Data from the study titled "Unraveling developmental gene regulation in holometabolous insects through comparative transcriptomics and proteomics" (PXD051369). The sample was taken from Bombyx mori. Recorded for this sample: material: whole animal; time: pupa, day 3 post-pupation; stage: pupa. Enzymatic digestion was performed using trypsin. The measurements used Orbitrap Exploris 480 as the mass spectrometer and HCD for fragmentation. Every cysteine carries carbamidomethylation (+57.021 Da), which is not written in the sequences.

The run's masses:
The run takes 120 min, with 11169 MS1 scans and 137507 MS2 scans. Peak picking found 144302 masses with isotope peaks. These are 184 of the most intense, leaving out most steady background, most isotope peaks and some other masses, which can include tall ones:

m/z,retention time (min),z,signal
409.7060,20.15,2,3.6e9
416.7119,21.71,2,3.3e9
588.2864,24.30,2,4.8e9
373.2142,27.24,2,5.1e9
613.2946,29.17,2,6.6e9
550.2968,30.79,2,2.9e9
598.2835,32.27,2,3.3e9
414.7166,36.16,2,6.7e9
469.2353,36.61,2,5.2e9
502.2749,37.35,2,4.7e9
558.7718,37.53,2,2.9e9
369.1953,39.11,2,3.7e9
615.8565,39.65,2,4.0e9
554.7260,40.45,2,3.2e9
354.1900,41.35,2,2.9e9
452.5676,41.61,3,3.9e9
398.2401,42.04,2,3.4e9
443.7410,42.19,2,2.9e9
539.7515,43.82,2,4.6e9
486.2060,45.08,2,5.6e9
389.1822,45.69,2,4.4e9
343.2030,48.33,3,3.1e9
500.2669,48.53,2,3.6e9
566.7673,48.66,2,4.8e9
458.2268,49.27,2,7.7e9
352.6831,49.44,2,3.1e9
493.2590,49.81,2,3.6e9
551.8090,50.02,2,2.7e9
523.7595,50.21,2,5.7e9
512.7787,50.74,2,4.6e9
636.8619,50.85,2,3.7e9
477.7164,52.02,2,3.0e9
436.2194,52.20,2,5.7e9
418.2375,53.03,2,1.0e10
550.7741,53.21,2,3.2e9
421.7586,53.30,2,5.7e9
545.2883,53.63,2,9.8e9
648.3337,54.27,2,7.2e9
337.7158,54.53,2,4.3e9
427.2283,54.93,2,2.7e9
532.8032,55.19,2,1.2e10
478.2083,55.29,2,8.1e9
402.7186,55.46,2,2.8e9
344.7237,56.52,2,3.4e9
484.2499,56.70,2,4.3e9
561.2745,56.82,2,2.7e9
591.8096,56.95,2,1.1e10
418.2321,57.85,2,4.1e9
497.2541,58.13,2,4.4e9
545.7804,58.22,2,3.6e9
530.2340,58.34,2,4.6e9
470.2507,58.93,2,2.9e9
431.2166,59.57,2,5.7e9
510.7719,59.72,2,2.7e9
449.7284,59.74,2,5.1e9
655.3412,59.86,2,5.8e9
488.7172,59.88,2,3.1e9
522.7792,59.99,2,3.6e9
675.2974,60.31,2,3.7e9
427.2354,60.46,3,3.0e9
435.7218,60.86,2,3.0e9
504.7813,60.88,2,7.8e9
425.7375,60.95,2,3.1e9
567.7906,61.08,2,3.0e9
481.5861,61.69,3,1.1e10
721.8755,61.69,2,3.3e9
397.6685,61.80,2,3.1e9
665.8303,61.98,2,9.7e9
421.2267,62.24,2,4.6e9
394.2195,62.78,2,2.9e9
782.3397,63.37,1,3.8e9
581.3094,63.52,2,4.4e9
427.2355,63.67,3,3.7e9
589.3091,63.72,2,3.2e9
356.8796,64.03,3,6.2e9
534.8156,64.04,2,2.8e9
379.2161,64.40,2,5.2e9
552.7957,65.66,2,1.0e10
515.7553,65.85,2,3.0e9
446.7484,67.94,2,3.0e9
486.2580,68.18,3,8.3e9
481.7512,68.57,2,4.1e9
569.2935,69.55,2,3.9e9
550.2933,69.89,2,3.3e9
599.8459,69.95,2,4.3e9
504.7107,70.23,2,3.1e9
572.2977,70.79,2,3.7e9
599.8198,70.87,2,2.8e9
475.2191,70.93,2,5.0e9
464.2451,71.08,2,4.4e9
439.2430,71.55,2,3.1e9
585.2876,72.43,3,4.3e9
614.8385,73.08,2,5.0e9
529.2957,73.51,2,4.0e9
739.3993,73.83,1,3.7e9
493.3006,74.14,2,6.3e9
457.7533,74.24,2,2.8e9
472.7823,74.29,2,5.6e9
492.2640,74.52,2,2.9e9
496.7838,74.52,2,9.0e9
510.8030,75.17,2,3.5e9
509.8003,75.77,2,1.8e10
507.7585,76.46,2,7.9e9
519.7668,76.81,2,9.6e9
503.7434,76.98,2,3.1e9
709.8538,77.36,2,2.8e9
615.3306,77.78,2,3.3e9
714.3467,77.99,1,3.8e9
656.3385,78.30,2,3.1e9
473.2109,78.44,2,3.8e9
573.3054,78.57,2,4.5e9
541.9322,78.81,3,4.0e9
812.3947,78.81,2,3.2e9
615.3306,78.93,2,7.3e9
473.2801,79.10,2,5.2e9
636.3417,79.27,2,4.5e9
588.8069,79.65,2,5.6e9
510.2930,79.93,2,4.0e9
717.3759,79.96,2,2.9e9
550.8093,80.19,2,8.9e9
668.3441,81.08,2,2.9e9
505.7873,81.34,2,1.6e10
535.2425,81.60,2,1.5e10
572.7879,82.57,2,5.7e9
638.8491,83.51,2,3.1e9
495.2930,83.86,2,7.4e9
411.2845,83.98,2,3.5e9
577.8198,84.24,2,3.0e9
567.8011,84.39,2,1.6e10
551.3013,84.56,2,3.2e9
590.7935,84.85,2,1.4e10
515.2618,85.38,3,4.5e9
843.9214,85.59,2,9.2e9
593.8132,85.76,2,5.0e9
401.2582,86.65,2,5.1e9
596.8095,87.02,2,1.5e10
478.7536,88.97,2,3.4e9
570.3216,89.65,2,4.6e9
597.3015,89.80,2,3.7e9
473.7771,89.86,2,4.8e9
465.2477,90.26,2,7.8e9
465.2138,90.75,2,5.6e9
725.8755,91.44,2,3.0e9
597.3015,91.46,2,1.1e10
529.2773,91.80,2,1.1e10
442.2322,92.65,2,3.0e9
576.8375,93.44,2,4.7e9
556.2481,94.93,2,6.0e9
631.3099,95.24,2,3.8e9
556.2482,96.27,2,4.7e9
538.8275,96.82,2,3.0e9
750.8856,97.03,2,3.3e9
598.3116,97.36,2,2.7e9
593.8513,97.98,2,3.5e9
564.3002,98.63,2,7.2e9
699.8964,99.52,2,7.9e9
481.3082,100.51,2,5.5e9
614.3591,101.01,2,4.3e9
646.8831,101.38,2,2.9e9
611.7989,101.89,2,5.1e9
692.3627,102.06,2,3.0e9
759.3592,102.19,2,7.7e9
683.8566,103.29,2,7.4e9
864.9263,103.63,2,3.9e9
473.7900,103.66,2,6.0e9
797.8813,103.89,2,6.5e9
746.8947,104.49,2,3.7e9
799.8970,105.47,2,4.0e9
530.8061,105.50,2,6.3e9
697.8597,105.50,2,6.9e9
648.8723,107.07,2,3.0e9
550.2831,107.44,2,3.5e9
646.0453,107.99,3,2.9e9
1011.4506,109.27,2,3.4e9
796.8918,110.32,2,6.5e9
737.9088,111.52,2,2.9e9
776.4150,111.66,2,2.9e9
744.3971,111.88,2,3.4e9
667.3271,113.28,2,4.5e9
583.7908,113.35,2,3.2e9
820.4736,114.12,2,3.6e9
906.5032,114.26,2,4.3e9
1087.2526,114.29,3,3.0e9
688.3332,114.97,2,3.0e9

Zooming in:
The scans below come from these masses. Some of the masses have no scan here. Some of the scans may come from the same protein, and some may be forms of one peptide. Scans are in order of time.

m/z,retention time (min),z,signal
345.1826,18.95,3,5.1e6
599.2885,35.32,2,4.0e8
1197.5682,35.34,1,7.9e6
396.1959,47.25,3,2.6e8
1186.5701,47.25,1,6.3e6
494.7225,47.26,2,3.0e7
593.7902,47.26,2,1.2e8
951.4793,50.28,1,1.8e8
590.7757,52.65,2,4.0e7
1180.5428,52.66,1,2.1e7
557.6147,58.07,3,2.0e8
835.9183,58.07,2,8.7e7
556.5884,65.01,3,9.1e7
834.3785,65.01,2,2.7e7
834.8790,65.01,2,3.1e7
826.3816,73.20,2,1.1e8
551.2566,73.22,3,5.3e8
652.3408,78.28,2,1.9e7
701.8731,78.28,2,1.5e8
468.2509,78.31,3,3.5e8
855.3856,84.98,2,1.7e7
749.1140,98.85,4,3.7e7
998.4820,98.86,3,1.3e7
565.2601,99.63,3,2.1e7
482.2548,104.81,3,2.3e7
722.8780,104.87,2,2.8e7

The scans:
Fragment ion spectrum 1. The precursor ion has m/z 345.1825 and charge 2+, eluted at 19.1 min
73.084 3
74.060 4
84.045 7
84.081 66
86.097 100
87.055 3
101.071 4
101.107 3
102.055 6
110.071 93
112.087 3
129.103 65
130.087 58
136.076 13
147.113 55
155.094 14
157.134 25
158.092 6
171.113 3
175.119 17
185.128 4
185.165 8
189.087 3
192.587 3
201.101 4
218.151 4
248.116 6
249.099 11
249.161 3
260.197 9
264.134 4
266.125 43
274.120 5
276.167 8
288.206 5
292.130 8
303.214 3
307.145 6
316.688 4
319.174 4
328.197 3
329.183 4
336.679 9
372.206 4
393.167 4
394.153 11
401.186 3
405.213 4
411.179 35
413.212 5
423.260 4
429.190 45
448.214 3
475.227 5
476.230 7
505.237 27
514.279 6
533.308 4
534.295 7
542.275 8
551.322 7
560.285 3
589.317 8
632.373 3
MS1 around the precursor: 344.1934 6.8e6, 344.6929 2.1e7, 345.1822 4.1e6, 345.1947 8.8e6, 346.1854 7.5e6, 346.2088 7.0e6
Best candidate: ALGESGR 55%; alternatively other 45%
What each peak is:
  84.045 imm E-H2O
  86.097 imm L/I
  102.055 imm E
  112.087 imm R-NH3
  157.134 a(2)
  158.092 y(1)-NH3
  175.119 y(1)
  185.128 b(2)
  319.174 y(3)
  448.214 y(4)
  505.237 y(5)

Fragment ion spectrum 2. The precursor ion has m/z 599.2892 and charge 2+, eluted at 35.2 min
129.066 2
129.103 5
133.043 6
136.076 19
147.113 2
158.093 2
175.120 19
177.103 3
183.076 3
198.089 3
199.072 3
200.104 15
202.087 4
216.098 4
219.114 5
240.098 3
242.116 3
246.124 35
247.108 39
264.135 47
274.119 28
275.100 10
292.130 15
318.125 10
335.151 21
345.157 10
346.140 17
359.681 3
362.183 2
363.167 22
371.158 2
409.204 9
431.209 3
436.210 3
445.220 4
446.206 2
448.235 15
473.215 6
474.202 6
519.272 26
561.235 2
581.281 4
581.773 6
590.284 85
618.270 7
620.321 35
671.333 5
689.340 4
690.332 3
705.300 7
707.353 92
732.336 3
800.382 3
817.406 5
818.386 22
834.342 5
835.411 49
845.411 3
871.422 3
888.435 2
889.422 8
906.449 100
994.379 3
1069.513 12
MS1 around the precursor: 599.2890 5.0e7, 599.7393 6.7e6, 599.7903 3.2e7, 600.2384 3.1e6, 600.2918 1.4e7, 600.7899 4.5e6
Best candidate: QYAQSTAICR 99%
What each peak is:
  133.043 imm C(cam)
  136.076 imm Y
  158.093 y(1)-NH3
  175.120 y(1)
  198.089 internal QS-H2O
  200.104 internal AQ
  216.098 internal QS
  264.135 a(2)
  274.119 b(2)-H2O
  275.100 b(2)-NH3
  292.130 b(2)
  318.125 y(2)-NH3
  335.151 y(2)
  345.157 b(3)-H2O
  346.140 b(3)-NH3
  363.167 b(3)
  409.204 y(7)-H2O²⁺
  431.209 y(3)-NH3
  446.206 internal TAIC
  448.235 y(3)
  473.215 b(4)-H2O
  474.202 b(4)-NH3
  519.272 y(4)
  561.235 b(5)-NH3
  590.284 prec-H2O²⁺
  620.321 y(5)
  689.340 y(6)-H2O
  690.332 y(6)-NH3
  707.353 y(6)
  732.336 b(7)-H2O
  817.406 y(7)-H2O
  818.386 y(7)-NH3
  835.411 y(7)
  845.411 b(8)-H2O
  888.435 y(8)-H2O
  889.422 y(8)-NH3
  906.449 y(8)
  1069.513 y(9)

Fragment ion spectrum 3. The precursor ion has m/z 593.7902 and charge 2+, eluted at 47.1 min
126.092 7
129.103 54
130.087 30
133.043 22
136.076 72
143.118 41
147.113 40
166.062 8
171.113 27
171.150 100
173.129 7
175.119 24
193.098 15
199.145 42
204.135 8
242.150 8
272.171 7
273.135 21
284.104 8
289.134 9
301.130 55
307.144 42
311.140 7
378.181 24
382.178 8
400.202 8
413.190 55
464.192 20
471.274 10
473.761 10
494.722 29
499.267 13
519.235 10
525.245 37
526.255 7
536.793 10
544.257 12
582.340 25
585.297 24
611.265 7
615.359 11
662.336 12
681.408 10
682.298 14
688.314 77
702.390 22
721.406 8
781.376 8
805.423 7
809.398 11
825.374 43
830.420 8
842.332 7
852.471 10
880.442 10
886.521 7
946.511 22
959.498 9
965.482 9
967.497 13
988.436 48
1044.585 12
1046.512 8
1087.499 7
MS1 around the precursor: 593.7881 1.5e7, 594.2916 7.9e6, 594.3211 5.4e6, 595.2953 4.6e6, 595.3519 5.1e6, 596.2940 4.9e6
Best candidate: VVYHYFACK 99%
What each peak is:
  129.103 y(1)-H2O
  130.087 y(1)-NH3
  133.043 imm C(cam)
  136.076 imm Y
  147.113 y(1)
  171.150 a(2)
  199.145 b(2)
  273.135 internal YH-CO
  289.134 y(2)-H2O
  301.130 internal YH
  307.144 y(2)
  311.140 internal YF
  378.181 y(3)
  382.178 internal YFA
  400.202 internal VYH
  413.190 y(6)²⁺
  464.192 internal YHY
  471.274 a(4)
  494.722 y(7)²⁺
  499.267 b(4)
  519.235 internal HYFA
  525.245 y(4)
  544.257 y(8)²⁺
  611.265 internal YHYF
  662.336 b(5)
  688.314 y(5)
  809.398 b(6)
  825.374 y(6)
  880.442 b(7)
  988.436 y(7)
  1087.499 y(8)
Probably co-isolated: GYDGNVGPVGPR/2 at m/z 594.29, with y(1) 175.119, y(2) 272.171, y(6) 582.340, y(7) 681.408, y(9) 852.471, y(10) 967.497

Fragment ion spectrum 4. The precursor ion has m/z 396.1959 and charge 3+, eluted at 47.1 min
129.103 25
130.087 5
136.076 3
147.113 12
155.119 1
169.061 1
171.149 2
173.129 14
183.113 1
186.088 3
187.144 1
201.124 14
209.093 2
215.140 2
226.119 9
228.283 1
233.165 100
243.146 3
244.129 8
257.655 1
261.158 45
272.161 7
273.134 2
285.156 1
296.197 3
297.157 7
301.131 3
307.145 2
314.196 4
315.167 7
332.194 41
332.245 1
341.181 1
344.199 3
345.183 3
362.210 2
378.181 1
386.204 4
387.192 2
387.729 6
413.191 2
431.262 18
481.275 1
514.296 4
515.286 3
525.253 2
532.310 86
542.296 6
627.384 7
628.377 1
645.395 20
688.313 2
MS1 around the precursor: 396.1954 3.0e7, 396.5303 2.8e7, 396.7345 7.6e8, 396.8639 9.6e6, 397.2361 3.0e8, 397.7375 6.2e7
The same neutral mass as scan 3, at another charge and at about the same time. The peaks in common include that scan's y(1), y(2), y(3), y(4), y(5) and y(6)²⁺.
Best candidate: VVYHYFACK 90%
What each peak is:
  129.103 y(1)-H2O
  130.087 y(1)-NH3
  136.076 imm Y
  147.113 y(1)
  171.149 a(2)
  307.145 y(2)
  344.199 b(3)-H2O
  362.210 b(3)
  378.181 y(3)
  413.191 y(6)²⁺
  525.253 y(4)
  688.313 y(5)
Probably co-isolated: FLTVANK/2 at m/z 396.73, with y(2) 261.158, y(3) 332.194, y(4) 431.262, y(5) 532.310, y(6) 645.395

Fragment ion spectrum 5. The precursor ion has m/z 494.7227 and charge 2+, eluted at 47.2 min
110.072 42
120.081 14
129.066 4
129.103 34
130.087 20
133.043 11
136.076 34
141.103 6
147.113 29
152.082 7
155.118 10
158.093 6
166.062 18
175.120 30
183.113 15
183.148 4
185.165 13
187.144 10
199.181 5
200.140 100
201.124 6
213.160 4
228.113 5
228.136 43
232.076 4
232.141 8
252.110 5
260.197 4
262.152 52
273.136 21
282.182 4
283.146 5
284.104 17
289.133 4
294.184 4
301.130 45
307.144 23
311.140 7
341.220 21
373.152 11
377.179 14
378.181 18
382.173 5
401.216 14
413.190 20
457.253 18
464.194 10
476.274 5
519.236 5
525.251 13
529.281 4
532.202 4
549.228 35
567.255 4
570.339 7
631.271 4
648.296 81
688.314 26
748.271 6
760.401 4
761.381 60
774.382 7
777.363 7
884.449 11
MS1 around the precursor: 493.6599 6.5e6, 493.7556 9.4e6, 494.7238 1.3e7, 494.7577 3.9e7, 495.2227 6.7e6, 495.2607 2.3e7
Relative to scan 3, the neutral mass is about 198.14 Da lighter. The two peak together, so the shorter may have broken off the longer in the ion source. Shared peaks include that scan's y(1), y(2), y(3), y(4), y(5) and y(6)²⁺. Shifted by that mass: scan 3's b(4) to 301.130 (b(2) here), b(5) to 464.194 (b(3) here).
Best candidate: YHYFACK 99%
What each peak is:
  110.072 imm H
  120.081 imm F
  129.103 y(1)-H2O
  130.087 y(1)-NH3
  133.043 imm C(cam)
  136.076 imm Y
  147.113 y(1)
  273.136 a(2)
  289.133 y(2)-H2O
  301.130 b(2)
  307.144 y(2)
  378.181 y(3)
  413.190 y(6)²⁺
  464.194 b(3)
  519.236 internal HYFA
  525.251 y(4)
  688.314 y(5)

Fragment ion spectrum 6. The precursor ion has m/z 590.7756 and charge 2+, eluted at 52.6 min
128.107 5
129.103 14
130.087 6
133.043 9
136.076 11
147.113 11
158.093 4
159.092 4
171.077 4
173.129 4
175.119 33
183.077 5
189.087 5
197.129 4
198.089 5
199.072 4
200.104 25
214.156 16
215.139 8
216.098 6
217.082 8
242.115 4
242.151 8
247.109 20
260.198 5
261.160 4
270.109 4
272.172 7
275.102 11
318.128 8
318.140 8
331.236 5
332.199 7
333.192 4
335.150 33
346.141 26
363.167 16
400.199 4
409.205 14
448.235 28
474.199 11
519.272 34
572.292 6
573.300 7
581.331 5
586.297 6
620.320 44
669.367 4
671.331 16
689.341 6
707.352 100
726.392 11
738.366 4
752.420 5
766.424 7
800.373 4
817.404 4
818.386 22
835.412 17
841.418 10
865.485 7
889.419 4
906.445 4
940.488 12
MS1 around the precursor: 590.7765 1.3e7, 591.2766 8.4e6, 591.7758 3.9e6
Against scan 2, the neutral mass is about 17.03 Da lighter. Shared peaks include that scan's y(1), y(2), y(3), y(4), y(5), y(6), y(7) and y(8). Moved by the same mass: that scan's b(2) to 275.102, b(3) to 346.141.
Best candidate: [-17.0265]-QYAQSTAICR 99%
What each peak is:
  133.043 imm C(cam)
  136.076 imm Y
  158.093 y(1)-NH3
  171.077 internal ST-H2O
  175.119 y(1)
  189.087 internal ST
  198.089 internal QS-H2O
  200.104 internal AQ
  216.098 internal QS
  247.109 a(2)
  275.102 b(2)
  318.128 y(2)-NH3
  335.150 y(2)
  346.141 b(3)
  363.167 internal YAQ
  409.205 y(7)-H2O²⁺
  448.235 y(3)
  474.199 b(4)
  519.272 y(4)
  620.320 y(5)
  689.341 y(6)-H2O
  707.352 y(6)
  817.404 y(7)-H2O
  818.386 y(7)-NH3
  835.412 y(7)
  889.419 y(8)-NH3
  906.445 y(8)

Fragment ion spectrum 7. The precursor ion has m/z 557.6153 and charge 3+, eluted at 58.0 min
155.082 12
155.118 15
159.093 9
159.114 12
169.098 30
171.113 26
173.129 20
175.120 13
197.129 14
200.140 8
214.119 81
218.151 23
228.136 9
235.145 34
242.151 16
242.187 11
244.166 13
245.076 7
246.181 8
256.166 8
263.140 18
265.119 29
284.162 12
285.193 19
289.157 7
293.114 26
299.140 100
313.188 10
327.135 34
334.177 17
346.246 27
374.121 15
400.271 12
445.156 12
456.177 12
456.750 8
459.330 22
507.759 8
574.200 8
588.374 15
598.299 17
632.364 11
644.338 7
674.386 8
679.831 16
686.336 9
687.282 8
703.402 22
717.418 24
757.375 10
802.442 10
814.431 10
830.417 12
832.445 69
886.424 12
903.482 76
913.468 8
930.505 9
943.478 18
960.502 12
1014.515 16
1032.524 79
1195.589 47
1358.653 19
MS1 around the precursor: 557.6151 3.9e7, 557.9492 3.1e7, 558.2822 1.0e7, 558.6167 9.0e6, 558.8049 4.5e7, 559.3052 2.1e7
Best candidate: AAAVYYEADEELKAK 99%
What each peak is:
  171.113 internal AV
  200.140 y(2)-H2O
  214.119 b(3)
  218.151 y(2)
  235.145 internal VY-CO
  242.151 internal AAV
  242.187 internal LK
  245.076 internal DE
  263.140 internal VY
  265.119 internal YE-CO
  285.193 a(4)
  293.114 internal YE
  299.140 internal YY-CO
  313.188 b(4)
  327.135 internal YY
  334.177 internal AVY
  346.246 y(3)
  374.121 internal DEE
  445.156 internal EADE
  456.177 internal YYE
  459.330 y(4)
  507.759 y(9)-H2O²⁺
  588.374 y(5)
  598.299 y(10)²⁺
  679.831 y(11)²⁺
  717.418 y(6)
  814.431 y(7)-H2O
  832.445 y(7)
  903.482 y(8)
  1014.515 y(9)-H2O
  1032.524 y(9)
  1195.589 y(10)
  1358.653 y(11)

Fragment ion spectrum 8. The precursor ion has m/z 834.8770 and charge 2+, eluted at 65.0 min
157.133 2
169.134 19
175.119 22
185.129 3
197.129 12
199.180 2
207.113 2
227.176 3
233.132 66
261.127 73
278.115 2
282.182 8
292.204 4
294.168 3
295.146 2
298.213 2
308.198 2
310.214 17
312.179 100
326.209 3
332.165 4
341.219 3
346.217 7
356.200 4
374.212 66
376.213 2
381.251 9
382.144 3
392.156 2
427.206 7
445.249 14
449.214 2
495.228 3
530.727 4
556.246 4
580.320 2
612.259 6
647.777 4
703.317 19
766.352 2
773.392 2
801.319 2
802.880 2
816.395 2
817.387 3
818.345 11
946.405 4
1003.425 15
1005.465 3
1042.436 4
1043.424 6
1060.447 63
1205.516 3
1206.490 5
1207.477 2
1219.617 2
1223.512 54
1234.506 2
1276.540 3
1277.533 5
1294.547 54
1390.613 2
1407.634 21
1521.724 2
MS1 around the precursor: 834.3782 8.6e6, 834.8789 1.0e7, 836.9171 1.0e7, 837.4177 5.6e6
Best candidate: M[+15.9949]LLAYGGQDFEDHR via the M+1 peak 99%
What each peak is:
  157.133 internal LA-CO
  175.119 y(1)
  185.129 internal LA
  197.129 b(2)-CH4SO
  199.180 internal LL-CO
  227.176 internal LL
  233.132 a(2)
  261.127 b(2)
  278.115 internal YGG
  294.168 y(2)-H2O
  298.213 internal LLA
  310.214 b(3)-CH4SO
  312.179 y(2)
  346.217 a(3)
  356.200 b(3)-H2O
  374.212 b(3)
  381.251 b(4)-CH4SO
  427.206 y(3)
  445.249 b(4)
  530.727 y(9)²⁺
  556.246 y(4)
  612.259 y(10)²⁺
  647.777 y(11)²⁺
  703.317 y(5)
  801.319 y(6)-NH3
  818.345 y(6)
  946.405 y(7)
  1003.425 y(8)
  1042.436 y(9)-H2O
  1043.424 y(9)-NH3
  1060.447 y(9)
  1206.490 y(10)-NH3
  1223.512 y(10)
  1276.540 y(11)-H2O
  1277.533 y(11)-H2O isotope
  1294.547 y(11)
  1390.613 y(12)-NH3
  1407.634 y(12)

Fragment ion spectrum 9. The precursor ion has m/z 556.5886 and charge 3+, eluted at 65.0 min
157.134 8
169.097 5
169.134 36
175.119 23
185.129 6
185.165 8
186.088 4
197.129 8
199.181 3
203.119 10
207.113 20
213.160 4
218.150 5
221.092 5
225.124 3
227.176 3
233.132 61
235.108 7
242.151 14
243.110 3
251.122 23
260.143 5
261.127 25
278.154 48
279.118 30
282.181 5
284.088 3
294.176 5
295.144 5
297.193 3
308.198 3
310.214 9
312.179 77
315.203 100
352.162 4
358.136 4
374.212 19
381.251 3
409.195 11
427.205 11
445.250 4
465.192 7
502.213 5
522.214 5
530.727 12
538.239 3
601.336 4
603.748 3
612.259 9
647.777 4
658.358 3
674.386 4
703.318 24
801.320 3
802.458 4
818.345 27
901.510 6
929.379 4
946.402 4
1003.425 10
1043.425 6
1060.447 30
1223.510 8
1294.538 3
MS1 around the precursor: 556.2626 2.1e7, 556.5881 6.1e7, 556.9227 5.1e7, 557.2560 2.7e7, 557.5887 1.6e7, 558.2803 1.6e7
Best candidate: M[+15.9949]LLAYGGQDFEDHR 99%
What each peak is:
  157.134 internal LA-CO
  175.119 y(1)
  185.129 internal LA
  186.088 internal GQ
  197.129 b(2)-CH4SO
  199.181 internal LL-CO
  207.113 internal AY-CO
  221.092 internal YG
  227.176 internal LL
  233.132 a(2)
  235.108 internal AY
  243.110 internal GGQ
  261.127 b(2)
  310.214 b(3)-CH4SO
  312.179 y(2)
  352.162 y(5)²⁺
  358.136 internal GGQD
  374.212 b(3)
  381.251 b(4)-CH4SO
  409.195 y(3)-H2O
  427.205 y(3)
  445.250 b(4)
  465.192 y(7)-NH3²⁺
  502.213 y(8)²⁺
  522.214 y(9)-NH3²⁺
  530.727 y(9)²⁺
  538.239 y(4)-H2O
  601.336 b(6)-CH4SO
  603.748 y(10)-NH3²⁺
  612.259 y(10)²⁺
  647.777 y(11)²⁺
  658.358 b(7)-CH4SO
  703.318 y(5)
  801.320 y(6)-NH3
  818.345 y(6)
  929.379 y(7)-NH3
  946.402 y(7)
  1003.425 y(8)
  1043.425 y(9)-NH3
  1060.447 y(9)
  1223.510 y(10)
  1294.538 y(11)

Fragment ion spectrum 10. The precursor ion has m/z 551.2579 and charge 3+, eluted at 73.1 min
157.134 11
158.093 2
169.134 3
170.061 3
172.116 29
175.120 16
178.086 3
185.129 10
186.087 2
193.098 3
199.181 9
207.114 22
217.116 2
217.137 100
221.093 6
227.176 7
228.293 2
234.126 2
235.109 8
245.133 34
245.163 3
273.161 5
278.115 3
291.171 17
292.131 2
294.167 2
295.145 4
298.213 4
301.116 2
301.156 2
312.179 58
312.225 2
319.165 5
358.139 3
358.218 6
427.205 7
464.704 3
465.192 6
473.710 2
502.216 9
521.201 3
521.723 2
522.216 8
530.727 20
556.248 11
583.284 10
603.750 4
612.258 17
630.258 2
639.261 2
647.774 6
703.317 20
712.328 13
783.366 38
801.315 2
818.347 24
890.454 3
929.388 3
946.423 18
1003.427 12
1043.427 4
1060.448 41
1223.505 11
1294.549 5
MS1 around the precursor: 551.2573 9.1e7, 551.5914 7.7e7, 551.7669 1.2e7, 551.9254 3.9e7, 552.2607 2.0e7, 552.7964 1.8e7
Against scan 9, the neutral mass is about 15.99 Da lighter. The peaks in common include that scan's y(8), y(8)²⁺, y(9), y(9)²⁺, y(10), y(10)²⁺, y(11) and y(11)²⁺. Shifted by that mass: scan 9's b(2) to 245.133, b(3) to 358.218.
Best candidate: MLLAYGGQDFEDHR 99%
What each peak is:
  157.134 internal LA-CO
  158.093 y(1)-NH3
  175.120 y(1)
  185.129 internal LA
  186.087 internal GQ
  193.098 internal YG-CO
  199.181 internal LL-CO
  207.114 internal AY-CO
  217.137 a(2)
  221.093 internal YG
  227.176 internal LL
  235.109 internal AY
  245.133 b(2)
  278.115 internal YGG
  292.131 internal AYG
  294.167 y(2)-H2O
  298.213 internal LLA
  301.116 internal GQD
  312.179 y(2)
  358.139 internal GGQD
  358.218 b(3)
  427.205 y(3)
  464.704 y(7)-H2O²⁺
  465.192 y(7)-NH3²⁺
  473.710 y(7)²⁺
  502.216 y(8)²⁺
  521.723 y(9)-H2O²⁺
  522.216 y(9)-NH3²⁺
  530.727 y(9)²⁺
  556.248 y(4)
  603.750 y(10)-NH3²⁺
  612.258 y(10)²⁺
  639.261 y(11)-NH3²⁺
  647.774 y(11)²⁺
  703.317 y(5)
  801.315 y(6)-NH3
  818.347 y(6)
  1003.427 y(8)
  1043.427 y(9)-NH3
  1060.448 y(9)
  1223.505 y(10)
  1294.549 y(11)

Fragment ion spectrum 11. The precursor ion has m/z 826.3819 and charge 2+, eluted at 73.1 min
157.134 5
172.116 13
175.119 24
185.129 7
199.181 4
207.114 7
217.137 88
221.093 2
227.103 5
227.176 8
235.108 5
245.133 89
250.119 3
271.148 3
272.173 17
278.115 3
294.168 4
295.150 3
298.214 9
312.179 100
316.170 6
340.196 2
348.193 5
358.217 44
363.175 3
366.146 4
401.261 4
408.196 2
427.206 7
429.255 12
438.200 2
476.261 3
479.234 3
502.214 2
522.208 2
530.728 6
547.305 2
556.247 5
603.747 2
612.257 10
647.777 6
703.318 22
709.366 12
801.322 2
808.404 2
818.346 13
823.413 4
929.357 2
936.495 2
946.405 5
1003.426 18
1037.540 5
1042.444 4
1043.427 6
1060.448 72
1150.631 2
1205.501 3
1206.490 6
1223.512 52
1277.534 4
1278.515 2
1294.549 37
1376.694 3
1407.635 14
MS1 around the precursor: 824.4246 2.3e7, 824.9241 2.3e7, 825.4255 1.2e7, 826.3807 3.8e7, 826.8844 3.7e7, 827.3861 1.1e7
The same neutral mass as scan 10, at another charge and at about the same time. The peaks in common include that scan's y(8), y(8)²⁺, y(9), y(9)²⁺, y(10), y(10)²⁺, y(11) and y(11)²⁺.
Best candidate: MLLAYGGQDFEDHR 99%
What each peak is:
  157.134 internal LA-CO
  175.119 y(1)
  185.129 internal LA
  199.181 internal LL-CO
  207.114 internal AY-CO
  217.137 a(2)
  221.093 internal YG
  227.176 internal LL
  235.108 internal AY
  245.133 b(2)
  278.115 internal YGG
  294.168 y(2)-H2O
  295.150 y(2)-NH3
  298.214 internal LLA
  312.179 y(2)
  348.193 internal LAY
  358.217 b(3)
  401.261 a(4)
  427.206 y(3)
  429.255 b(4)
  502.214 y(8)²⁺
  522.208 y(9)-NH3²⁺
  530.728 y(9)²⁺
  556.247 y(4)
  603.747 y(10)-NH3²⁺
  612.257 y(10)²⁺
  647.777 y(11)²⁺
  703.318 y(5)
  801.322 y(6)-NH3
  818.346 y(6)
  946.405 y(7)
  1003.426 y(8)
  1042.444 y(9)-H2O
  1043.427 y(9)-NH3
  1060.448 y(9)
  1205.501 y(10)-H2O
  1206.490 y(10)-NH3
  1223.512 y(10)
  1277.534 y(11)-NH3
  1294.549 y(11)
  1407.635 y(12)

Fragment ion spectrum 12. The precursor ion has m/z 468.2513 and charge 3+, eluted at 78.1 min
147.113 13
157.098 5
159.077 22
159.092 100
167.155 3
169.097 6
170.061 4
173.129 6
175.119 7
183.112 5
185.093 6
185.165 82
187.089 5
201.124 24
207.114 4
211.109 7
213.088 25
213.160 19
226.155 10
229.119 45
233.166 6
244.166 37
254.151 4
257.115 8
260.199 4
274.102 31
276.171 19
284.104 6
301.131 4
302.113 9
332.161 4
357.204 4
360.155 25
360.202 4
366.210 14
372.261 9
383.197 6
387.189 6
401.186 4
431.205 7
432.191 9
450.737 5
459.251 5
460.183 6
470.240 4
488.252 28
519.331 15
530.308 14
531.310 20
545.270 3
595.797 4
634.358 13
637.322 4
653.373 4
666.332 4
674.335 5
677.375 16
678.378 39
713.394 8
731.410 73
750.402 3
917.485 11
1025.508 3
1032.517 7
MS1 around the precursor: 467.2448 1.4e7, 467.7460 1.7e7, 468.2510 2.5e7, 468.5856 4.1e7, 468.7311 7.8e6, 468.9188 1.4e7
Best candidate: VLSADWPDFKPK 99%
What each peak is:
  147.113 y(1)
  159.077 internal SA
  159.092 imm W
  173.129 internal LS-CO
  183.112 internal LS-H2O
  185.093 internal PD-CO
  185.165 a(2)
  201.124 internal LS
  213.088 internal PD
  213.160 b(2)
  226.155 y(2)-H2O
  244.166 y(2)
  274.102 internal SAD
  276.171 internal FK
  302.113 internal DW
  357.204 y(6)-H2O²⁺
  360.155 internal PDF
  366.210 y(6)²⁺
  372.261 y(3)
  387.189 internal LSAD
  450.737 y(7)-NH3²⁺
  459.251 y(7)²⁺
  460.183 internal SADW
  488.252 internal PDFK
  519.331 y(4)
  595.797 y(10)²⁺
  634.358 y(5)
  713.394 y(6)-H2O
  731.410 y(6)
  917.485 y(7)
  1032.517 y(8)

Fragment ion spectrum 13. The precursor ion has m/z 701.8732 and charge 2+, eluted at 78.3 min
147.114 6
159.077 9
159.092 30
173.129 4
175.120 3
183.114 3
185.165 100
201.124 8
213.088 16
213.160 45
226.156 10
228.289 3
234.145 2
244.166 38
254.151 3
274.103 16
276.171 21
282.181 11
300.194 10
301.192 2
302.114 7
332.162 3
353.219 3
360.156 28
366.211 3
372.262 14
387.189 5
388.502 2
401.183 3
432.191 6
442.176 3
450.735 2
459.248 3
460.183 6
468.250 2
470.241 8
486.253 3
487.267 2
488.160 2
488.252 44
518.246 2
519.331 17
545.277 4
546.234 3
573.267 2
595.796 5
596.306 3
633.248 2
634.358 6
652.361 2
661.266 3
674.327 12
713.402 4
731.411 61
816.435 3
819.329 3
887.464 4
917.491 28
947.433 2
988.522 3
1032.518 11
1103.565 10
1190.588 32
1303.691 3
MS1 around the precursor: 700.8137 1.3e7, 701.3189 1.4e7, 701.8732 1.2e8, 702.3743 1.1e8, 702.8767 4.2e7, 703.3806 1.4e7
Same neutral mass as scan 12, in a different charge state and at about the same time. The peaks in common include that scan's y(4), y(5), y(6), y(6)²⁺, y(7), y(7)²⁺, y(8) and y(10)²⁺.
Best candidate: VLSADWPDFKPK 99%
What each peak is:
  147.114 y(1)
  159.077 internal SA
  159.092 imm W
  173.129 internal LS-CO
  183.114 internal LS-H2O
  185.165 a(2)
  201.124 internal LS
  213.088 internal PD
  213.160 b(2)
  226.156 y(2)-H2O
  244.166 y(2)
  274.103 internal SAD
  276.171 internal FK
  282.181 b(3)-H2O
  300.194 b(3)
  302.114 internal DW
  353.219 b(4)-H2O
  360.156 internal PDF
  366.211 y(6)²⁺
  372.262 y(3)
  387.189 internal LSAD
  450.735 y(7)-NH3²⁺
  459.248 y(7)²⁺
  460.183 internal SADW
  468.250 b(5)-H2O
  486.253 b(5)
  488.252 internal PDFK
  519.331 y(4)
  546.234 internal WPDF
  595.796 y(10)²⁺
  634.358 y(5)
  713.402 y(6)-H2O
  731.411 y(6)
  917.491 y(7)
  1032.518 y(8)
  1103.565 y(9)
  1190.588 y(10)

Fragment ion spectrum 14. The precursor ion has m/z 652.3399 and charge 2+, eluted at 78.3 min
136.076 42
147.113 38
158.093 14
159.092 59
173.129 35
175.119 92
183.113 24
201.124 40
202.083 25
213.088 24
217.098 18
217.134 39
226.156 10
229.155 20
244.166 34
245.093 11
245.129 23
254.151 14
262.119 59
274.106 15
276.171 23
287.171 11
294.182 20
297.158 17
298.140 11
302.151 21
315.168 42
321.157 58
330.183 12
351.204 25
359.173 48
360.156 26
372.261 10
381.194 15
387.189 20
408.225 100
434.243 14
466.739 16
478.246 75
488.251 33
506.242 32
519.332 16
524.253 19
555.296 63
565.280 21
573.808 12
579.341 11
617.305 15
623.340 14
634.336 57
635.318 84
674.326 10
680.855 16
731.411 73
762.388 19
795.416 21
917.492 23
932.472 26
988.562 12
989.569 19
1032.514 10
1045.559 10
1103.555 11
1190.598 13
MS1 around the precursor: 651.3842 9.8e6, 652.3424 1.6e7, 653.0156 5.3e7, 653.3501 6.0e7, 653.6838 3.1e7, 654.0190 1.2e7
Compared with scan 13, the neutral mass is about 99.07 Da lighter. The two peak together, so the shorter may have broken off the longer in the ion source. Recurring here: scan 13's y(2), y(3), y(4), y(6), y(7), y(8), y(9) and y(10). Moved by the same mass: scan 13's b(3) to 201.124 (b(2) here), b(5) to 387.189 (b(4) here).
Best candidate: LSADWPDFKPK 99%
What each peak is:
  147.113 y(1)
  159.092 imm W
  173.129 a(2)
  183.113 b(2)-H2O
  201.124 b(2)
  226.156 y(2)-H2O
  244.166 y(2)
  254.151 b(3)-H2O
  274.106 internal SAD
  360.156 internal PDF
  372.261 y(3)
  387.189 b(4)
  488.251 internal PDFK
  519.332 y(4)
  731.411 y(6)
  917.492 y(7)
  1032.514 y(8)
  1103.555 y(9)
  1190.598 y(10)

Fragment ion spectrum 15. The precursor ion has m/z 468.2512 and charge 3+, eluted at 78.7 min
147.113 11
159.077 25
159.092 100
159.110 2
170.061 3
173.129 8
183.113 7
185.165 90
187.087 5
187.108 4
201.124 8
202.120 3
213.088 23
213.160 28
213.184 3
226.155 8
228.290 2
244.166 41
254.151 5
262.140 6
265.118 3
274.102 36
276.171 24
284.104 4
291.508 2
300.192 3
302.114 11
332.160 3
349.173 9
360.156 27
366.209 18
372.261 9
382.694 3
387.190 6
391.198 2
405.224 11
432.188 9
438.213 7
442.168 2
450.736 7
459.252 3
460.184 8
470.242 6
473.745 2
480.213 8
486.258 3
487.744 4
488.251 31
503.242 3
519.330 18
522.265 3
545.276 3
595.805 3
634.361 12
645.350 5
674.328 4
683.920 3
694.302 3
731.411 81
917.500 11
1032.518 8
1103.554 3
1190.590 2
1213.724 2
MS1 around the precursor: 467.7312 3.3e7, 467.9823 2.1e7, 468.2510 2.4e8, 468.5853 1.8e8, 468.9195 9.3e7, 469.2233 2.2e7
Same neutral mass as scan 13, at another charge and at about the same time. Shared peaks include scan 13's y(5), y(6), y(6)²⁺, y(7), y(7)²⁺, y(8), y(9) and y(10).
Best candidate: VLSADWPDFKPK 99%
What each peak is:
  147.113 y(1)
  159.077 internal SA
  159.092 imm W
  173.129 internal LS-CO
  183.113 internal LS-H2O
  185.165 a(2)
  201.124 internal LS
  213.088 internal PD
  213.160 b(2)
  226.155 y(2)-H2O
  244.166 y(2)
  274.102 internal SAD
  276.171 internal FK
  300.192 b(3)
  302.114 internal DW
  360.156 internal PDF
  366.209 y(6)²⁺
  372.261 y(3)
  387.190 internal LSAD
  391.198 internal DFK
  450.736 y(7)-NH3²⁺
  459.252 y(7)²⁺
  460.184 internal SADW
  486.258 b(5)
  488.251 internal PDFK
  519.330 y(4)
  634.361 y(5)
  731.411 y(6)
  917.500 y(7)
  1032.518 y(8)
  1103.554 y(9)
  1190.590 y(10)

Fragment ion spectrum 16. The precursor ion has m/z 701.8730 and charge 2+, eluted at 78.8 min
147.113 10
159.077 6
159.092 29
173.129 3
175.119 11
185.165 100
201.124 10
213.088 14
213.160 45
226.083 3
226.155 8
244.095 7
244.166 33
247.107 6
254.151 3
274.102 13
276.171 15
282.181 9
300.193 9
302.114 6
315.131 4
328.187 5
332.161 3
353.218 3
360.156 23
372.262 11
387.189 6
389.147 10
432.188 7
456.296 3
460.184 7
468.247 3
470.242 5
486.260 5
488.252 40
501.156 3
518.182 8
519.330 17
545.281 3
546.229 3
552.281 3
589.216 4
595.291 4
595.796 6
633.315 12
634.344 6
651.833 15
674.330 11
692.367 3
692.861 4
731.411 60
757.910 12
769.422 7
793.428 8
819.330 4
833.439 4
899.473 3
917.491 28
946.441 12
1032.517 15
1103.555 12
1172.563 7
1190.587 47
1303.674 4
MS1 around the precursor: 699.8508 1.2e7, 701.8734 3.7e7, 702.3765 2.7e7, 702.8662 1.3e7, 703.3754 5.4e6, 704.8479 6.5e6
Same neutral mass as scan 15, at another charge and at about the same time. Recurring here: that scan's y(2), y(3), y(4), y(6), y(7), y(8), y(9) and y(10).
Best candidate: VLSADWPDFKPK 99%
What each peak is:
  147.113 y(1)
  159.077 internal SA
  159.092 imm W
  173.129 internal LS-CO
  185.165 a(2)
  201.124 internal LS
  213.088 internal PD
  213.160 b(2)
  226.155 y(2)-H2O
  244.166 y(2)
  274.102 internal SAD
  276.171 internal FK
  282.181 b(3)-H2O
  300.193 b(3)
  302.114 internal DW
  353.218 b(4)-H2O
  360.156 internal PDF
  372.262 y(3)
  387.189 internal LSAD
  460.184 internal SADW
  468.247 b(5)-H2O
  486.260 b(5)
  488.252 internal PDFK
  519.330 y(4)
  552.281 y(9)²⁺
  595.796 y(10)²⁺
  692.861 prec-H2O²⁺
  731.411 y(6)
  899.473 y(7)-H2O
  917.491 y(7)
  1032.517 y(8)
  1103.555 y(9)
  1190.587 y(10)
  1303.674 y(11)

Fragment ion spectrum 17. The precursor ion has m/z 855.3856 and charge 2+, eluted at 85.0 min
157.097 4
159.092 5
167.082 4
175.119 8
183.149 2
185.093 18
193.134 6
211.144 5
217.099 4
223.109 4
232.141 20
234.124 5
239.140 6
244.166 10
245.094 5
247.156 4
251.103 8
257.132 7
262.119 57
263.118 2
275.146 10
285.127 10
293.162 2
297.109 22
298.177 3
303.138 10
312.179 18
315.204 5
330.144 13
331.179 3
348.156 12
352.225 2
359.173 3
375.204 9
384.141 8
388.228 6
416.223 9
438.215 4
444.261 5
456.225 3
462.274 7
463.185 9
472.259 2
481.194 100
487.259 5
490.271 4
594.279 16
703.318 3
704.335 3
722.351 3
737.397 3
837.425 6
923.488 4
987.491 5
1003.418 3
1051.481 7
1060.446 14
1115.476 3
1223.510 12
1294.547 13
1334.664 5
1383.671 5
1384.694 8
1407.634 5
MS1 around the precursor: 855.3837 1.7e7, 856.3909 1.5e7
Relative to scan 9, the neutral mass is about 42.01 Da heavier. Recurring here: scan 9's y(1), y(2), y(5), y(8), y(9), y(10) and y(11). Moved by the same mass: that scan's b(2) to 303.138, b(3) to 416.223, b(4) to 487.259.
Best candidate: [+42.0106]-M[+15.9949]LLAYGGQDFEDHR 85%; alternatively other 15%
What each peak is:
  175.119 y(1)
  239.140 b(2)-CH4SO
  275.146 a(2)
  285.127 b(2)-H2O
  303.138 b(2)
  312.179 y(2)
  352.225 b(3)-CH4SO
  388.228 a(3)
  416.223 b(3)
  487.259 b(4)
  703.318 y(5)
  1003.418 y(8)
  1060.446 y(9)
  1223.510 y(10)
  1294.547 y(11)
  1407.634 y(12)

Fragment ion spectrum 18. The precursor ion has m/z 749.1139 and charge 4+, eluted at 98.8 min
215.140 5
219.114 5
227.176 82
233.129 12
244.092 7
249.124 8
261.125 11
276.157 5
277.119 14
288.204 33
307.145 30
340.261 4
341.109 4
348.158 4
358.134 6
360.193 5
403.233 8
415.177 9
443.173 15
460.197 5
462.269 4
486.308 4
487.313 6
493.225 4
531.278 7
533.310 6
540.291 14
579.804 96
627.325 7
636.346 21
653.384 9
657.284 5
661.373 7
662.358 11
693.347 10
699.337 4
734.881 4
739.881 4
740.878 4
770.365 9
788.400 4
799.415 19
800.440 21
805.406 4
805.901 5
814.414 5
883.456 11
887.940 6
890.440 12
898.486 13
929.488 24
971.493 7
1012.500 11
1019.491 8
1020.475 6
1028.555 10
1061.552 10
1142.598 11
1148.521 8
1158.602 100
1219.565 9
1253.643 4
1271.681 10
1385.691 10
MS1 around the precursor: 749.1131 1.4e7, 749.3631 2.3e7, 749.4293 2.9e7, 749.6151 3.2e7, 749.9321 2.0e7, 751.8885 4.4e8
Best candidate: KYGLAGANDEEAFEIDQNVEFLHDIR 99%
What each peak is:
  288.204 y(2)
  348.158 internal EAF
  358.134 internal DQN
  403.233 y(3)
  462.269 b(4)
  533.310 b(5)
  540.291 y(4)
  627.325 y(10)-NH3²⁺
  636.346 y(5)-NH3
  653.384 y(5)
  661.373 b(7)
  693.347 y(11)²⁺
  740.878 y(12)-H2O²⁺
  800.440 y(6)
  805.406 y(13)-H2O²⁺
  805.901 y(13)-NH3²⁺
  814.414 y(13)²⁺
  887.940 y(14)²⁺
  890.440 b(9)
  929.488 y(7)
  1019.491 b(10)
  1028.555 y(8)
  1142.598 y(9)
  1148.521 b(11)
  1219.565 b(12)
  1253.643 y(10)-NH3
  1385.691 y(11)
Probably co-isolated: LLIPYVHCILEK/2 at m/z 749.43, with b(2) 227.176, y(2) 276.157, b(3) 340.261, y(5) 662.358, y(6) 799.415, y(7) 898.486, y(8) 1061.552, y(9) 1158.602, y(10) 1271.681

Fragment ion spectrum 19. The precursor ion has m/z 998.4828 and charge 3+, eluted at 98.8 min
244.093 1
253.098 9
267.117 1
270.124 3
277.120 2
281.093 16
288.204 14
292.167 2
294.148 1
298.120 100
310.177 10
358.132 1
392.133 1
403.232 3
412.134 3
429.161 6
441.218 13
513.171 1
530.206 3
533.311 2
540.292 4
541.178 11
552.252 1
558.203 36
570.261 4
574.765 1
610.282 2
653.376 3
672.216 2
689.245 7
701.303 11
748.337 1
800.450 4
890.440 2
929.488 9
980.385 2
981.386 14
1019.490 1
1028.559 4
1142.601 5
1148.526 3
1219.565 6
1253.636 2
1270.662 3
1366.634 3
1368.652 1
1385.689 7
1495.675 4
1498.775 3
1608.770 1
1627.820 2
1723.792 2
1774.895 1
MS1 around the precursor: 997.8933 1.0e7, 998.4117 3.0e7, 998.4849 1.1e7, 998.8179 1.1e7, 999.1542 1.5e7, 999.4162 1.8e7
Same neutral mass as scan 18, in a different charge state and at about the same time. The peaks in common include scan 18's y(3), y(4), y(5), y(6), y(7), y(8), y(9) and y(11).
Best candidate: KYGLAGANDEEAFEIDQNVEFLHDIR 99%
What each peak is:
  288.204 y(2)
  292.167 b(2)
  403.232 y(3)
  533.311 b(5)
  540.292 y(4)
  574.765 b(11)²⁺
  610.282 b(12)²⁺
  653.376 y(5)
  748.337 b(14)²⁺
  800.450 y(6)
  890.440 b(9)
  929.488 y(7)
  1019.490 b(10)
  1028.559 y(8)
  1142.601 y(9)
  1148.526 b(11)
  1219.565 b(12)
  1253.636 y(10)-NH3
  1270.662 y(10)
  1366.634 b(13)
  1368.652 y(11)-NH3
  1385.689 y(11)
  1495.675 b(14)
  1498.775 y(12)
  1608.770 b(15)
  1627.820 y(13)
  1723.792 b(16)
  1774.895 y(14)

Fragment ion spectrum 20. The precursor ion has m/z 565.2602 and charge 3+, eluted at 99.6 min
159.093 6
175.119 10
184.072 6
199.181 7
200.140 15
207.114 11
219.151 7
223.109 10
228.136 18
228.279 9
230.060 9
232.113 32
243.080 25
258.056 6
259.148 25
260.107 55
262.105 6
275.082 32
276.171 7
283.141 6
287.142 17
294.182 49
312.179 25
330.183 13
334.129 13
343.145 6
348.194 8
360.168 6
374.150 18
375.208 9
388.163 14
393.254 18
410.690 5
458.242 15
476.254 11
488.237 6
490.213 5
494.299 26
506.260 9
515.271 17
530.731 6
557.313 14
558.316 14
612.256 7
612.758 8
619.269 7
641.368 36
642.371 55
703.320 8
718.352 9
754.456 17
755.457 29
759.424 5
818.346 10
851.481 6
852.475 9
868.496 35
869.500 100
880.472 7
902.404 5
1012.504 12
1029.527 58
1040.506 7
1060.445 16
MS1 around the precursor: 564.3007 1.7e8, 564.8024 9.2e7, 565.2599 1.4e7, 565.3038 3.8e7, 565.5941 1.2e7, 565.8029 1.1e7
Best candidate: [+42.0106]-MLLAYGGQDFEDHR 35%; alternatively other 65%
What each peak is:
  175.119 y(1)
  259.148 a(2)
  287.142 b(2)
  312.179 y(2)
  530.731 y(9)²⁺
  612.256 y(10)²⁺
  612.758 y(10)²⁺ isotope
  703.320 y(5)
  818.346 y(6)
  1060.445 y(9)

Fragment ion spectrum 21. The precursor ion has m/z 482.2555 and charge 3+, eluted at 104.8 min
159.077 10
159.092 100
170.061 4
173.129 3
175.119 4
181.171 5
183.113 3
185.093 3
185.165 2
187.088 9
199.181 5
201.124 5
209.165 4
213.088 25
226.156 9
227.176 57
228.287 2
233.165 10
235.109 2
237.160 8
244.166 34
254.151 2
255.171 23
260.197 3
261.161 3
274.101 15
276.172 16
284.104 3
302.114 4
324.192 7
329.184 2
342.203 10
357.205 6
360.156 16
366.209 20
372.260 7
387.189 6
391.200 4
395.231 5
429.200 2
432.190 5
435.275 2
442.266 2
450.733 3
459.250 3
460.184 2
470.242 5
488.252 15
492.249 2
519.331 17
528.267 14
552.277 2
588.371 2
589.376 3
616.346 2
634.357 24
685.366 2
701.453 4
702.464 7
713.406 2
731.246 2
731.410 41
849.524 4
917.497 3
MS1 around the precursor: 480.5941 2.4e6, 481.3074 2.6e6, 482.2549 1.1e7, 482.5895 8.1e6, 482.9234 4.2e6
Compared with scan 12, this peptide measures about 42.01 Da heavier. Recurring here: scan 12's y(2), y(3), y(4), y(5), y(6), y(6)²⁺, y(7) and y(7)²⁺. Shifted by that mass: that scan's b(2) to 255.171.
Best candidate: [+42.0106]-VLSADWPDFKPK 90%
What each peak is:
  159.077 internal SA
  159.092 imm W
  173.129 internal LS-CO
  183.113 internal LS-H2O
  185.093 internal PD-CO
  201.124 internal LS
  213.088 internal PD
  226.156 y(2)-H2O
  227.176 a(2)
  237.160 b(2)-H2O
  244.166 y(2)
  255.171 b(2)
  274.101 internal SAD
  276.172 internal FK
  302.114 internal DW
  324.192 b(3)-H2O
  342.203 b(3)
  357.205 y(6)-H2O²⁺
  360.156 internal PDF
  366.209 y(6)²⁺
  372.260 y(3)
  387.189 internal LSAD
  391.200 internal DFK
  395.231 b(4)-H2O
  450.733 y(7)-NH3²⁺
  459.250 y(7)²⁺
  460.184 internal SADW
  488.252 internal PDFK
  519.331 y(4)
  528.267 b(5)
  552.277 y(9)²⁺
  616.346 y(5)-H2O
  634.357 y(5)
  713.406 y(6)-H2O
  731.410 y(6)
  917.497 y(7)

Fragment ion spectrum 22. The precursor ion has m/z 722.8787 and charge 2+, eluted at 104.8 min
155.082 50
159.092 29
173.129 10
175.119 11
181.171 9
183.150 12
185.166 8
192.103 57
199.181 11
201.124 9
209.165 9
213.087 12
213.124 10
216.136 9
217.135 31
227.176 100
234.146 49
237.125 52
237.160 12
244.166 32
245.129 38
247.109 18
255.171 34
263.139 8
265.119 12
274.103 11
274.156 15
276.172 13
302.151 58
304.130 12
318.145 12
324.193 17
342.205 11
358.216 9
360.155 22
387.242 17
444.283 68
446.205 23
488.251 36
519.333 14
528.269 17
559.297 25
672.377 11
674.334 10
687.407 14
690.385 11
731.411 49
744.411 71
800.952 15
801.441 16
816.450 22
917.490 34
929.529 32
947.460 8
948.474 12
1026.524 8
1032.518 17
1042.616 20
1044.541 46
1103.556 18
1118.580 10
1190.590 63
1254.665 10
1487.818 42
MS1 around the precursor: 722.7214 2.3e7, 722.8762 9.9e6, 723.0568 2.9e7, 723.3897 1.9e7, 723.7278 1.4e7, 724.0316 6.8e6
Same neutral mass as scan 21, in a different charge state and at about the same time. Recurring here: scan 21's b(2), b(3), b(5), y(2), y(4), y(6) and y(7).
Best candidate: [+42.0106]-VLSADWPDFKPK 65%; alternatively other 35%
What each peak is:
  159.092 imm W
  227.176 a(2)
  237.160 b(2)-H2O
  244.166 y(2)
  255.171 b(2)
  274.103 internal SAD
  324.193 b(3)-H2O
  342.205 b(3)
  360.155 internal PDF
  488.251 internal PDFK
  519.333 y(4)
  528.269 b(5)
  731.411 y(6)
  917.490 y(7)
  1032.518 y(8)
  1103.556 y(9)
  1190.590 y(10)

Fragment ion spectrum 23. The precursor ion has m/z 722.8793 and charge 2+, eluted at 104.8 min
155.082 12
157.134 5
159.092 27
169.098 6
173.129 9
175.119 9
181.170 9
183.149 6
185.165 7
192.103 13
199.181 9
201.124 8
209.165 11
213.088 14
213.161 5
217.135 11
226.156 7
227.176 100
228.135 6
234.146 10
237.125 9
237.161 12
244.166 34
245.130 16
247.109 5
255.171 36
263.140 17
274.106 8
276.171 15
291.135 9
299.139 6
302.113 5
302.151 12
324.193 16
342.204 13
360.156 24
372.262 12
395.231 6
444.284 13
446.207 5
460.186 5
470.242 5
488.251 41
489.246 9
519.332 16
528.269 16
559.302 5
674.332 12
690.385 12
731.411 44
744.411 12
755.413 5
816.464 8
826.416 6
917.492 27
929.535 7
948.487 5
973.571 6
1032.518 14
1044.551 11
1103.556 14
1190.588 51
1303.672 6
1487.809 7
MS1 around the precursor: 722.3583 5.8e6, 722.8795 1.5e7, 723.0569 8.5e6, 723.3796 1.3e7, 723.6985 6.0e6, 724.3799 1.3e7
The same neutral mass as scan 21, at another charge and at about the same time. The peaks in common include that scan's b(2), b(3), b(5), y(2), y(3), y(4), y(6) and y(7).
Best candidate: [+42.0106]-VLSADWPDFKPK 85%; alternatively other 15%
What each peak is:
  159.092 imm W
  173.129 internal LS-CO
  201.124 internal LS
  213.088 internal PD
  226.156 y(2)-H2O
  227.176 a(2)
  237.161 b(2)-H2O
  244.166 y(2)
  255.171 b(2)
  274.106 internal SAD
  276.171 internal FK
  302.113 internal DW
  324.193 b(3)-H2O
  342.204 b(3)
  360.156 internal PDF
  372.262 y(3)
  395.231 b(4)-H2O
  460.186 internal SADW
  488.251 internal PDFK
  519.332 y(4)
  528.269 b(5)
  731.411 y(6)
  917.492 y(7)
  1032.518 y(8)
  1103.556 y(9)
  1190.588 y(10)
  1303.672 y(11)

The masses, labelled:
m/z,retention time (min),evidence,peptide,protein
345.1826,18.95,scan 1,ALGESGR (uncertain),"glutathione transferase (Q7Z1E3), if the peptide is right"
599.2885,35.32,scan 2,QYAQSTAICR,glutathione transferase (Q7Z1E3)
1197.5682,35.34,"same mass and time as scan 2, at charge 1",QYAQSTAICR,glutathione transferase (Q7Z1E3)
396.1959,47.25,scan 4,VVYHYFACK,glutathione transferase (Q7Z1E3)
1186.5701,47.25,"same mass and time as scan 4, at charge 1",VVYHYFACK,glutathione transferase (Q7Z1E3)
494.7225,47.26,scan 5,YHYFACK,glutathione transferase (Q7Z1E3)
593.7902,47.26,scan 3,VVYHYFACK,glutathione transferase (Q7Z1E3)
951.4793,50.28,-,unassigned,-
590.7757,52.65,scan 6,[-17.0265]-QYAQSTAICR,glutathione transferase (Q7Z1E3)
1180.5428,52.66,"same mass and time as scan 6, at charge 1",[-17.0265]-QYAQSTAICR,glutathione transferase (Q7Z1E3)
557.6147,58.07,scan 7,AAAVYYEADEELKAK,glutathione transferase (Q7Z1E3)
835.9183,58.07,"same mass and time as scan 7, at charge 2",AAAVYYEADEELKAK,glutathione transferase (Q7Z1E3)
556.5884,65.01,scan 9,M[+15.9949]LLAYGGQDFEDHR,glutathione transferase (Q7Z1E3)
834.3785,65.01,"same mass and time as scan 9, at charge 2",M[+15.9949]LLAYGGQDFEDHR,glutathione transferase (Q7Z1E3)
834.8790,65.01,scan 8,M[+15.9949]LLAYGGQDFEDHR via the M+1 peak,glutathione transferase (Q7Z1E3)
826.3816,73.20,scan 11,MLLAYGGQDFEDHR,glutathione transferase (Q7Z1E3)
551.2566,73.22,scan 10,MLLAYGGQDFEDHR,glutathione transferase (Q7Z1E3)
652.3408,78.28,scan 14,LSADWPDFKPK,glutathione transferase (Q7Z1E3)
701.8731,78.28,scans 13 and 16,VLSADWPDFKPK,glutathione transferase (Q7Z1E3)
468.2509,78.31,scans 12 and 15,VLSADWPDFKPK,glutathione transferase (Q7Z1E3)
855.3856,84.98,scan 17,[+42.0106]-M[+15.9949]LLAYGGQDFEDHR,glutathione transferase (Q7Z1E3)
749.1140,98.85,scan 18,KYGLAGANDEEAFEIDQNVEFLHDIR,glutathione transferase (Q7Z1E3)
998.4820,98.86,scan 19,KYGLAGANDEEAFEIDQNVEFLHDIR,glutathione transferase (Q7Z1E3)
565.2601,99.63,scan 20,[+42.0106]-MLLAYGGQDFEDHR (only a guess),"glutathione transferase (Q7Z1E3), if the peptide is right"
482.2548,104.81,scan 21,[+42.0106]-VLSADWPDFKPK,glutathione transferase (Q7Z1E3)
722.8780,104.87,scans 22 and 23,[+42.0106]-VLSADWPDFKPK,glutathione transferase (Q7Z1E3)

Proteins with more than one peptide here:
- Scans 2, 3, 4, 5, 6, 7, 8, 9, 10, 11, 12, 13, 14, 15, 16, 17, 18, 19, 21 and 23: 8 peptides of glutathione transferase (692631, Q7Z1E3). These scans cover residues 4-12, 20-45, 60-69, 74-99 and 102-116 of its 206 residues. Scans 1, 20 and 22 may belong here too.